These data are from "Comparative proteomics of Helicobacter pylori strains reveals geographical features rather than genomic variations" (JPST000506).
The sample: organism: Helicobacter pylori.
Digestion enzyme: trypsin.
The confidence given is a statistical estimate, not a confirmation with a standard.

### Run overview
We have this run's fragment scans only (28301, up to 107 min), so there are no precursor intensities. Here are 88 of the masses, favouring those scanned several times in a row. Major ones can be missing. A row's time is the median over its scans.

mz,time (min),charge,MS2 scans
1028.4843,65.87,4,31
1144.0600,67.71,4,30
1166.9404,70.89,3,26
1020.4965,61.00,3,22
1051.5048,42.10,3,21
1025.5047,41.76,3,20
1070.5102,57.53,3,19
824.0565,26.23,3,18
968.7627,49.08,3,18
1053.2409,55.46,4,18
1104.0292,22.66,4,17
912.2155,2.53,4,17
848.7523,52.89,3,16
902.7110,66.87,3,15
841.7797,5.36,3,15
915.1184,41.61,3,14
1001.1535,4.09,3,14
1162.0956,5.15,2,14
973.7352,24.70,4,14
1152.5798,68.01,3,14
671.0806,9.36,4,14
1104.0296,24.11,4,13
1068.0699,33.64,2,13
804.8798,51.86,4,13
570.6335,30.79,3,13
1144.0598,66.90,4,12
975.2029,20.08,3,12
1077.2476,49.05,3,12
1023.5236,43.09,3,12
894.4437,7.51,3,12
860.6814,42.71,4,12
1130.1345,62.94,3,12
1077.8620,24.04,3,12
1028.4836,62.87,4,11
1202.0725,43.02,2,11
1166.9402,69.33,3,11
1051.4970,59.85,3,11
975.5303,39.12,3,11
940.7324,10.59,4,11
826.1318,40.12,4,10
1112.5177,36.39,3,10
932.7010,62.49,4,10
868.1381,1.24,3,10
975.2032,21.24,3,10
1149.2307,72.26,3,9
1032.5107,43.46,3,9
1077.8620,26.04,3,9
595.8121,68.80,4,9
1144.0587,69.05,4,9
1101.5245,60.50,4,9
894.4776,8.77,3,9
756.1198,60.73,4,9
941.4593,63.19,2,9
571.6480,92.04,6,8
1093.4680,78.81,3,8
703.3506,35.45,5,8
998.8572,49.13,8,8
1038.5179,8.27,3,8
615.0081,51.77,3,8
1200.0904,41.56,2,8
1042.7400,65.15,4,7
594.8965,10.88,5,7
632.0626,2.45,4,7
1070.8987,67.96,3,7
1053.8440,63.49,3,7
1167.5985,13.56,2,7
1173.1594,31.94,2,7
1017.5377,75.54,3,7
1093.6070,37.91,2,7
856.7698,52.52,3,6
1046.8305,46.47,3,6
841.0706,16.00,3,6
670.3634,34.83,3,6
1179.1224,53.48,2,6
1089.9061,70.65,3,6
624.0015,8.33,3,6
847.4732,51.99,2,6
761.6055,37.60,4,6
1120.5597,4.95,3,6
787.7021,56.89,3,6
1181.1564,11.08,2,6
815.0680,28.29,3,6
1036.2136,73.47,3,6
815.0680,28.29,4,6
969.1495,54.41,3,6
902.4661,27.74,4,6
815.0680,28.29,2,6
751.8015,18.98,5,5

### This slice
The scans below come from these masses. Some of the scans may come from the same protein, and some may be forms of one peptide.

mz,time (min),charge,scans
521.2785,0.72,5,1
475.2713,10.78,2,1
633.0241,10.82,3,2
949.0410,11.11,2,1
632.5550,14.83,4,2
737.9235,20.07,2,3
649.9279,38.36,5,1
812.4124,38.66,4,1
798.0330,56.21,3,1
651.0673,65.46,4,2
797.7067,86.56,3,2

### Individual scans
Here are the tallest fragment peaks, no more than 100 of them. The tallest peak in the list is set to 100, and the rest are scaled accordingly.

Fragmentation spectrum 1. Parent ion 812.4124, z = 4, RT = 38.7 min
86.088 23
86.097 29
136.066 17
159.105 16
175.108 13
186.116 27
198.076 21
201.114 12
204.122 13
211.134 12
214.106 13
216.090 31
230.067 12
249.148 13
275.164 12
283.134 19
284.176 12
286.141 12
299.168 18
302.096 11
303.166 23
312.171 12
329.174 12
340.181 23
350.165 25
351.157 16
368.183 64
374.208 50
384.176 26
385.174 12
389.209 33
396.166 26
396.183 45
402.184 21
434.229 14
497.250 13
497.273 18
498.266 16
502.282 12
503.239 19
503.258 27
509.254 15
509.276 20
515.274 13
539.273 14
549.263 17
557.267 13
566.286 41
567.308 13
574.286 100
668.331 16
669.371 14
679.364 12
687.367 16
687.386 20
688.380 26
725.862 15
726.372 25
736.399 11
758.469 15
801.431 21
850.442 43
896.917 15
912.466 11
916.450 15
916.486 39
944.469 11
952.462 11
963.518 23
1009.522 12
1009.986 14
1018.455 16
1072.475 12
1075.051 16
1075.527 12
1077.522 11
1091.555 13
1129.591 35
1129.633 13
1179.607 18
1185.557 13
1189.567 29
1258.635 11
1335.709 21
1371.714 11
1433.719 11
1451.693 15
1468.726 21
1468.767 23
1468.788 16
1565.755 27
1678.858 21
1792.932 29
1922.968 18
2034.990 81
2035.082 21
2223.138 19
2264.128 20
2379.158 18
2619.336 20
Shortlist: {"SVNTLLGLAN[Deamidated]DINQNLDDRSEIYIAEAGAR": "very low", "SVNTLLGLANDIN[Deamidated]QNLDDRSEIYIAEAGAR": "very low", "SVNTLLGLANDINQNLDDRSEIYIAEAGAR isolated at M+1": "very low", "SVNTLLGLANDINQN[Deamidated]LDDRSEIYIAEAGAR": "very low"}
From: UDP-N-acetylmuramoyl-tripeptide--D-alanyl-D-alanine ligase (EC547_00285, A0AB37V2E2), if the peptide is right
Marked peaks (best match): 574.286 (y6); 2034.990 (y18); 374.208 (y4); 850.442 (y8); 1189.567 (y21++); 86.097 (imm. L/I); 503.258 (y5); 1565.755 (y14); 963.518 (y9); 1335.709 (y12); 1678.858 (y15); 687.386 (y7); 497.273 (b5-H2O); 1179.607 (y11); 2379.158 (b22-H2O); 725.862 (y13++); 669.371 (y7-H2O); 557.267 (y6-NH3); 515.274 (b5); 1075.527 (y10-NH3); 385.174 (b4-NH3); 1433.719 (y13-NH3); 302.096 (AN[Deamidated]D internal); 952.462 (y17-NH3++)

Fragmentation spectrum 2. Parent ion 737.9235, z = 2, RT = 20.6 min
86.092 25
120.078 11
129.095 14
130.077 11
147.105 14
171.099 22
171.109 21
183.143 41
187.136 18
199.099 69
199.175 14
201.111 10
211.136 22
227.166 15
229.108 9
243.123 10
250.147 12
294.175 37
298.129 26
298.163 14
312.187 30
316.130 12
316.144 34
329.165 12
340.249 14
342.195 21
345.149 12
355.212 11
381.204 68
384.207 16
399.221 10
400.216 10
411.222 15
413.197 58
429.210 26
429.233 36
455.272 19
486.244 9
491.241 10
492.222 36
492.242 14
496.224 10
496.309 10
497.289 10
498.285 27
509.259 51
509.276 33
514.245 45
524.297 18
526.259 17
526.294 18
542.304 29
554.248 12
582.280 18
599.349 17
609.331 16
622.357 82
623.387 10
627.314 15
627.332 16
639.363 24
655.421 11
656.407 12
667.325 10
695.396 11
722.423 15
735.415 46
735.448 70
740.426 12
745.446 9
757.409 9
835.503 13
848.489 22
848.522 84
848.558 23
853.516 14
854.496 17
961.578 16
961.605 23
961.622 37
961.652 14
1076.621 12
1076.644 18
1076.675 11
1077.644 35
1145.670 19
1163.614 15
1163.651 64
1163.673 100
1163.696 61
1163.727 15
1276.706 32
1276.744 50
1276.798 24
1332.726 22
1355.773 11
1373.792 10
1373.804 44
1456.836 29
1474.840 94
Shortlist: {"TPLSDILLLQSFK": "low", "TPLSDLLLLQSFK": "low"}
From: Chaperone protein ClpB (RGC53_04475, A0AAW8XIA8)
Marked peaks (best match): 1163.673 (y10); 848.522 (y7); 622.357 (y5); 735.448 (y6); 1276.744 (y11); 514.245 (b5); 1373.804 (y12); 429.233 (LSDI internal); 509.276 (y4); 312.187 (b3); 961.605 (y8); 1145.670 (y10-H2O); 1076.644 (y9); 627.332 (b6); 609.331 (b6-H2O); 853.516 (b8); 492.242 (y4-NH3); 835.503 (b8-H2O); 740.426 (b7); 120.078 (imm. F); 1355.773 (y12-H2O); 399.221 (b4)

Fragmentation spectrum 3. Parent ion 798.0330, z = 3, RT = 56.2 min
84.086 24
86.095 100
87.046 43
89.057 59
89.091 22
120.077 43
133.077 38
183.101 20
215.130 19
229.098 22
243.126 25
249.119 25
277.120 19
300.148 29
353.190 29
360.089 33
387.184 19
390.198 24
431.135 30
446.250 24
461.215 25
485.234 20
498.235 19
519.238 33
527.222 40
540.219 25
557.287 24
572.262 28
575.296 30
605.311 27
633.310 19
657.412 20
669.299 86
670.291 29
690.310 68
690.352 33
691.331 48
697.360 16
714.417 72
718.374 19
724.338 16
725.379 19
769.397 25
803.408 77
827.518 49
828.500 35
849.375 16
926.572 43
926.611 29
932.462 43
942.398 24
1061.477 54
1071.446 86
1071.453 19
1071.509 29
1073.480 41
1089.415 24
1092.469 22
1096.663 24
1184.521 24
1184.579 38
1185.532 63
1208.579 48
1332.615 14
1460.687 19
Shortlist: {"DMTIAHLC[Carbamidomethyl]EIFEEIN[Deamidated]EDALK": "high"}
From: 2-oxoacid:ferredoxin oxidoreductase subunit alpha (HGK51_05280, A0ABD7CCW7)
Marked peaks: 86.095 (imm. L/I); 669.299 (b6); 803.408 (y7); 1061.477 (y9); 1208.579 (y10); 932.462 (y8); 527.222 (b9-H2O++); 575.296 (y5); 540.219 (HLC[Carbamidomethyl]E internal); 461.215 (b4); 557.287 (y5-H2O); 390.198 (EIF internal); 446.250 (y4); 942.398 (b8); 1184.521 (b10); 1071.453 (b9)

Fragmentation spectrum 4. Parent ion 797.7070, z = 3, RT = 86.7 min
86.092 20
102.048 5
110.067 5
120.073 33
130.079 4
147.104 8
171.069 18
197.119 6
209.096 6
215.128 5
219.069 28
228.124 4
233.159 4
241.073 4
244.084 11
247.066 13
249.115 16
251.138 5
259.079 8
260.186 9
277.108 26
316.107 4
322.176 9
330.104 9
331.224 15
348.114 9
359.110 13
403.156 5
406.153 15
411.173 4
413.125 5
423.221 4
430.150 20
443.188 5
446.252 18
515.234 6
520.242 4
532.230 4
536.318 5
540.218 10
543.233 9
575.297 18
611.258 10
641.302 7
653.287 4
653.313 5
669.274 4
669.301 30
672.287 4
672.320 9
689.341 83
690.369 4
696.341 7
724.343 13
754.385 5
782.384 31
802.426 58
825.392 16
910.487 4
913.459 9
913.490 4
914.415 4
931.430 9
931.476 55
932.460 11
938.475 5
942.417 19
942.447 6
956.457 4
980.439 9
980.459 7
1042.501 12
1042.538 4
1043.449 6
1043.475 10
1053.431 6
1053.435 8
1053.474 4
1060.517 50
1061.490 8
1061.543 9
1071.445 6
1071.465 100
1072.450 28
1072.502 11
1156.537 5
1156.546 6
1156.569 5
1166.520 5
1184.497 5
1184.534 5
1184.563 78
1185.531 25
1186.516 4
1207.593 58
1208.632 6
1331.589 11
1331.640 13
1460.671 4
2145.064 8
Relative to scan 3, this peptide measures about 0.98 Da lighter. Shared peaks include scan 3's b6, b8, b9, b10, y4 and y5. Moved by the same mass: scan 3's y7 to 802.426, y8 to 931.476, y9 to 1060.517, y10 to 1207.593.
Shortlist: {"DMTIAHLC[Carbamidomethyl]EIFEEINEDALK": "very high"}
From: 2-oxoacid:ferredoxin oxidoreductase subunit alpha (HGK51_05280, A0ABD7CCW7)
Marked peaks: 1071.465 (b9); 689.341 (y6); 802.426 (y7); 1207.593 (y10); 931.476 (y8); 1060.517 (y9); 782.384 (b7); 669.301 (b6); 942.417 (b8); 575.297 (y5); 446.252 (y4); 1042.501 (y9-H2O); 1331.589 (b11); 1043.475 (y9-NH3); 672.320 (y6-NH3); 913.459 (y8-H2O); 1053.435 (b9-H2O); 2145.064 (y18); 641.302 (a6); 1156.546 (a10); 1184.534 (b10); 443.188 (b4-H2O); 1166.520 (b10-H2O); 754.385 (a7); 1460.671 (b12); 914.415 (a8)

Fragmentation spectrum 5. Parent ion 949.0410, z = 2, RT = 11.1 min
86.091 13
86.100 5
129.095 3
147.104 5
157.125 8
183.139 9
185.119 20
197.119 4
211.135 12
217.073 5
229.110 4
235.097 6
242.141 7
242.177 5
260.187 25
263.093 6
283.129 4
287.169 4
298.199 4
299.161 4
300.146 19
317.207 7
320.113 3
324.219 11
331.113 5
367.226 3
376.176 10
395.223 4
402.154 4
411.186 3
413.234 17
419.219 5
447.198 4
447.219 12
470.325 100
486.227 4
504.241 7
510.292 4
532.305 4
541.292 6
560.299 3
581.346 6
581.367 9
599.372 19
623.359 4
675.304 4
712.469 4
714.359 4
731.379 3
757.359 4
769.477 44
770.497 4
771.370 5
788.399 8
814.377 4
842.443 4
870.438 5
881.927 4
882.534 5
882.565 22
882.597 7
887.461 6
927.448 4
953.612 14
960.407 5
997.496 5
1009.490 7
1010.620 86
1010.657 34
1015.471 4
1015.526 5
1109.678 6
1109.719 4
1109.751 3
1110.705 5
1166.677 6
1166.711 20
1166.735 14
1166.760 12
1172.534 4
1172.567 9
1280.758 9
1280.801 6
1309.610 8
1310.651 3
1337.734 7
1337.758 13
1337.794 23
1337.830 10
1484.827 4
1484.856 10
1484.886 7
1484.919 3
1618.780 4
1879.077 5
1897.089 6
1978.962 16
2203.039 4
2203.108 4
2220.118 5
Shortlist: {"IALDFGNGVGALGLEPILK": "very high"}
From: Phosphomannomutase/phosphoglucomutase (F7209_05190, A0ABD6HJ45)
Marked peaks: 470.325 (y4); 1010.620 (y10); 769.477 (y7); 1337.794 (y14); 882.565 (y8); 1166.711 (y12); 599.372 (y5); 413.234 (b4); 953.612 (y9); 1484.856 (y15); 581.367 (y5-H2O); 1280.758 (y13); 788.399 (b8); 887.461 (b9); 1897.089 (precursor); 1109.678 (y11); 771.370 (b8-NH3); 870.438 (b9-NH3); 1015.526 (b11); 997.496 (b11-H2O); 927.448 (b10-NH3); 714.359 (b7-NH3); 395.223 (b4-H2O); 712.469 (y6); 731.379 (b7); 560.299 (b5)

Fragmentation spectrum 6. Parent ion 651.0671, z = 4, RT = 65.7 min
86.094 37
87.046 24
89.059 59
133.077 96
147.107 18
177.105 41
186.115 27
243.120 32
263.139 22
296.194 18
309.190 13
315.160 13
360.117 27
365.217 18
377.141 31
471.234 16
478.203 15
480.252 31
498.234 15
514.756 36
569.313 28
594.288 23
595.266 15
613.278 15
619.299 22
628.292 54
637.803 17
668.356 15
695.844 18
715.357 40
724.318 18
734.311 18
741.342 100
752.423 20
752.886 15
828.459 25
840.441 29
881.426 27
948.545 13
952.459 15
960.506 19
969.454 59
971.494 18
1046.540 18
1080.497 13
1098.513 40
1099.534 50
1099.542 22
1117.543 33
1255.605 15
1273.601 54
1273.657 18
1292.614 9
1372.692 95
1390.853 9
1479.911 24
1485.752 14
Shortlist: {"AQLH[Carbamidomethyl]HAIMSASSVIEEVFNDFAK": "very low", "AQLHH[Carbamidomethyl]AIMSASSVIEEVFNDFAK": "very low", "[Carbamidomethyl]-AQLHHAIMSASSVIEEVFNDFAK": "very low"}
From: 2-oxoacid:ferredoxin oxidoreductase subunit alpha (HGK51_05280, A0ABD7CCW7), if the peptide is right
Marked peaks (best match): 741.342 (y6); 1372.692 (b13-H2O); 969.454 (y8); 1273.601 (b12-H2O); 715.357 (b6); 1098.513 (y9); 86.094 (imm. L/I); 514.756 (b9-H2O++); 1117.543 (b10); 480.252 (y4); 840.441 (y7); 881.426 (b16++); 828.459 (b7); 594.288 (y5); 1099.542 (b10-H2O); 695.844 (b13++); 365.217 (y3); 724.318 (y6-NH3); 1046.540 (b9); 637.803 (b12-NH3++); 471.234 (b8-H2O++); 952.459 (y8-NH3); 1485.752 (b14-H2O); 1080.497 (y9-H2O)

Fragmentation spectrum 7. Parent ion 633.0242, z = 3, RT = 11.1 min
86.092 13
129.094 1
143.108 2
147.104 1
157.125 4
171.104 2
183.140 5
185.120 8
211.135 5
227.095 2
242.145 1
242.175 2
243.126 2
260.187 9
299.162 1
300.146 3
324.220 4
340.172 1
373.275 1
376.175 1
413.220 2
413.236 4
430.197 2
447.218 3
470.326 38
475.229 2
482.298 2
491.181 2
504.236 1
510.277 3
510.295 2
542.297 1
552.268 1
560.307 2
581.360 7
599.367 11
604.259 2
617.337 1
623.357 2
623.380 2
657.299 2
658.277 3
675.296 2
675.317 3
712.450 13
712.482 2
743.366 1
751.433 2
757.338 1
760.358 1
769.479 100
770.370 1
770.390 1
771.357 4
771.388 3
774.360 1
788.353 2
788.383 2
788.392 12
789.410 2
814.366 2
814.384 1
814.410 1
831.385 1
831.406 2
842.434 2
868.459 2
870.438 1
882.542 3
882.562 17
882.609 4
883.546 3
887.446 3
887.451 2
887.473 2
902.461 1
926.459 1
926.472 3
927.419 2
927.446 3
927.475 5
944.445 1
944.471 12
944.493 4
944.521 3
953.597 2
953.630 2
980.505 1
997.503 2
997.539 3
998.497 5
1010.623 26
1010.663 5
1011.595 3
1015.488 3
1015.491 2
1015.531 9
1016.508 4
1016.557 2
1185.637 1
Same neutral mass as scan 5, in a different charge state and at about the same time. Recurring here: that scan's b9, b11, y4, y5, y7, y8, y9 and y10.
Shortlist: {"IALDFGNGVGALGLEPILK": "very high"}
From: Phosphomannomutase/phosphoglucomutase (F7209_05190, A0ABD6HJ45)
Marked peaks: 769.479 (y7); 470.326 (y4); 1010.623 (y10); 882.562 (y8); 712.450 (y6); 788.392 (b8); 599.367 (y5); 1015.531 (b11); 581.360 (y5-H2O); 998.497 (b11-NH3); 944.493 (b10); 413.236 (b4); 771.357 (b8-NH3); 927.446 (b10-NH3); 926.472 (b10-H2O); 953.597 (y9); 560.307 (b5); 997.503 (b11-H2O); 887.473 (b9); 770.390 (b8-H2O); 870.438 (b9-NH3); 617.337 (b6); 542.297 (b5-H2O); 1185.637 (b13); 373.275 (y3)

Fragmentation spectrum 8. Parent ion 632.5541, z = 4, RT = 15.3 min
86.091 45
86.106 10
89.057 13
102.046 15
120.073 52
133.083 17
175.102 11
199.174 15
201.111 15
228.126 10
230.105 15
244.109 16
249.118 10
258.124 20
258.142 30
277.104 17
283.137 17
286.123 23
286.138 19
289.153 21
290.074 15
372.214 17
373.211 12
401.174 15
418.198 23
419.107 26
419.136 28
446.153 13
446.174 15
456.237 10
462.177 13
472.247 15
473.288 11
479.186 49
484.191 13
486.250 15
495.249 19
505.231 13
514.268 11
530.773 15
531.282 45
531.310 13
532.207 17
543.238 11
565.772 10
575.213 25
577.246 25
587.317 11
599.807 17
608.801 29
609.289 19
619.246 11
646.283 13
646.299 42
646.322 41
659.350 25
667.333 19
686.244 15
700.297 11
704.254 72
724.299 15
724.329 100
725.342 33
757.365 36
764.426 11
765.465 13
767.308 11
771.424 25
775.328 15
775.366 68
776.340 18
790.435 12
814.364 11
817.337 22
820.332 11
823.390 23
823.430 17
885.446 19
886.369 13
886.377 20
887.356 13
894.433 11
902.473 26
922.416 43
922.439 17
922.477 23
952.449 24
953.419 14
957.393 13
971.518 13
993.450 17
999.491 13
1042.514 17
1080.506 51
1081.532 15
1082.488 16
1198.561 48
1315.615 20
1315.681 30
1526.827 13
Shortlist: unknown

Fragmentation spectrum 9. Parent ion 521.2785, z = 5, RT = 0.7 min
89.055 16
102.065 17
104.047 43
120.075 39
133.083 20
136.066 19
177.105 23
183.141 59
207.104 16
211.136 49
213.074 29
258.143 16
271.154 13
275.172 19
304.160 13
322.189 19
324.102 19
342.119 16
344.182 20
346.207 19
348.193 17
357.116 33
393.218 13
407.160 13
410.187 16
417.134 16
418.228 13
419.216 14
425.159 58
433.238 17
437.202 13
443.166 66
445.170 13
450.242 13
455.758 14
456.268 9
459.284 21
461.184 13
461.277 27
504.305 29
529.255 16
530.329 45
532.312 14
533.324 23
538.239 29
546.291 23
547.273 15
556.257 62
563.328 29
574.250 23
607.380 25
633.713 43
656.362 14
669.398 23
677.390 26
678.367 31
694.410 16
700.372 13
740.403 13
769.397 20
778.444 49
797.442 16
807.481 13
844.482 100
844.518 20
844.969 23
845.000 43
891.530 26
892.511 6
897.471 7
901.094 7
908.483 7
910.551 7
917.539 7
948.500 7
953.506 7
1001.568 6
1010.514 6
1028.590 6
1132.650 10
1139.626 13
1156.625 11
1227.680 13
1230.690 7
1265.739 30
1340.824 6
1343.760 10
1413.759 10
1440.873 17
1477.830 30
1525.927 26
Shortlist: {"ETETLMPLPIHLAHQLTFALAQK": "very high"}
From: S-adenosylmethionine synthase (metK, P56460)
Marked peaks: 844.482 (y15++); 556.257 (b5-H2O); 778.444 (y7); 530.329 (y5); 1477.830 (y13); 563.328 (y15+++); 891.530 (y8); 677.390 (y6); 459.284 (y4); 344.182 (ETL internal); 322.189 (HLA internal); 275.172 (y2); 346.207 (y3); 258.143 (y2-NH3); 1227.680 (y11); 450.242 (LAHQ internal); 461.184 (b4); 1139.626 (y10-NH3); 1156.625 (y10); 892.511 (y16-NH3++); 1001.568 (y9-H2O)

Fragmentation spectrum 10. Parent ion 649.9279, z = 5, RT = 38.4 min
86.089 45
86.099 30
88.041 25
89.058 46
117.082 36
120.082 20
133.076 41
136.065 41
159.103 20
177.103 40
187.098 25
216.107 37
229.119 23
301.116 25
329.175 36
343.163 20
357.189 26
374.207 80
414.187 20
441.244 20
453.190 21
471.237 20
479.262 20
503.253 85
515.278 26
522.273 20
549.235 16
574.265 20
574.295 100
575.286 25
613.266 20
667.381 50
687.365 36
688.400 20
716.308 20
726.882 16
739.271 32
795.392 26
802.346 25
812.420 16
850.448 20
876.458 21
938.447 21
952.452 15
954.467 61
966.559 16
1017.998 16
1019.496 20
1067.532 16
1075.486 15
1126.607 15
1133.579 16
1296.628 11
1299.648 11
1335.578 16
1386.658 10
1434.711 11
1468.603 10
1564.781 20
Shortlist: {"SVNTLLGLANDINQNLDDRSEIYIAEAGAR": "very low", "SVNTLLGIANDINQNLDDRSEIYIAEAGAR": "very low"}
From: UDP-N-acetylmuramoyl-tripeptide--D-alanyl-D-alanine ligase (EC547_00285, A0AB37V2E2), if the peptide is right
Marked peaks (best match): 574.295 (y6); 503.253 (y5); 374.207 (y4); 667.381 (b7-H2O); 86.099 (imm. L/I); 515.278 (b5); 357.189 (y4-NH3); 343.163 (NDI internal); 850.448 (y8); 1017.998 (y18++); 952.452 (y17-NH3++)

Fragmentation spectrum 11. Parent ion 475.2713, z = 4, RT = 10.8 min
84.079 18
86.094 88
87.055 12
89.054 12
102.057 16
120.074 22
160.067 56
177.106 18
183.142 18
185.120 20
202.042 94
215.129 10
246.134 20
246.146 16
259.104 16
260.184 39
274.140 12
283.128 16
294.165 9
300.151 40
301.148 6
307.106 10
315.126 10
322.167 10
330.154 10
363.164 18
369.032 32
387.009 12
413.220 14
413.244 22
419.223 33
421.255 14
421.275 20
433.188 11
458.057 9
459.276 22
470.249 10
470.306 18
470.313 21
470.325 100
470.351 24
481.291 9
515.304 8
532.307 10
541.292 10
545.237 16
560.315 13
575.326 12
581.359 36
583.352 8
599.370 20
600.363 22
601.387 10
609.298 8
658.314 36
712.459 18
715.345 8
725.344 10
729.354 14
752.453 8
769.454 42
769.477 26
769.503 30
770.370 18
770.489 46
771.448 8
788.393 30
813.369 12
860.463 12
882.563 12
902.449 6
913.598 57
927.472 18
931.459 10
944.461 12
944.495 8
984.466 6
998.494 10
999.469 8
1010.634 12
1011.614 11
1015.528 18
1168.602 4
Shortlist: {"IALDFGNGVGALGLEPILK isolated at M+1": "high", "IALDFGN[Deamidated]GVGALGLEPILK": "very low"}
From: Phosphomannomutase/phosphoglucomutase (F7209_05190, A0ABD6HJ45)
Marked peaks (best match): 470.325 (y4); 86.094 (imm. L/I); 581.359 (y5-H2O); 788.393 (b8); 769.477 (y7); 413.244 (b4); 599.370 (y5); 1015.528 (b11); 927.472 (b10-NH3); 770.370 (b8-H2O); 712.459 (y6); 560.315 (b5); 87.055 (imm. N); 882.563 (y8); 1010.634 (y10); 998.494 (b11-NH3); 752.453 (y7-NH3); 944.495 (b10); 1168.602 (b13-NH3)

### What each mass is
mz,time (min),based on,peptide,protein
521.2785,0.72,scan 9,ETETLMPLPIHLAHQLTFALAQK,metK
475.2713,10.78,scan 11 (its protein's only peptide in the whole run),IALDFGNGVGALGLEPILK isolated at M+1,Phosphomannomutase/phosphoglucomutase (A0ABD6HJ45) (rests on one peptide)
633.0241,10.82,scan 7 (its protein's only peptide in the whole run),IALDFGNGVGALGLEPILK,Phosphomannomutase/phosphoglucomutase (A0ABD6HJ45) (rests on one peptide)
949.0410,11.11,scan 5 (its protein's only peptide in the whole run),IALDFGNGVGALGLEPILK,Phosphomannomutase/phosphoglucomutase (A0ABD6HJ45) (rests on one peptide)
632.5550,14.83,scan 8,unlabelled,-
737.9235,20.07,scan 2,TPLSDILLLQSFK (I or L uncertain),Chaperone protein ClpB (A0AAW8XIA8)
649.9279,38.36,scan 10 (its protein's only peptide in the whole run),SVNTLLGLANDINQNLDDRSEIYIAEAGAR (only a guess),"UDP-N-acetylmuramoyl-tripeptide--D-alanyl-D-alanine ligase (A0AB37V2E2), if the peptide is right (rests on one peptide)"
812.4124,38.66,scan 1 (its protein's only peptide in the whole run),SVNTLLGLAN[Deamidated]DINQNLDDRSEIYIAEAGAR (only a guess),"UDP-N-acetylmuramoyl-tripeptide--D-alanyl-D-alanine ligase (A0AB37V2E2), if the peptide is right (rests on one peptide)"
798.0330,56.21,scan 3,DMTIAHLC[Carbamidomethyl]EIFEEIN[Deamidated]EDALK,2-oxoacid:ferredoxin oxidoreductase subunit alpha (A0ABD7CCW7)
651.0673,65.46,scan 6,AQLH[Carbamidomethyl]HAIMSASSVIEEVFNDFAK (only a guess),"2-oxoacid:ferredoxin oxidoreductase subunit alpha (A0ABD7CCW7), if the peptide is right"
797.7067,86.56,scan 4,DMTIAHLC[Carbamidomethyl]EIFEEINEDALK,2-oxoacid:ferredoxin oxidoreductase subunit alpha (A0ABD7CCW7)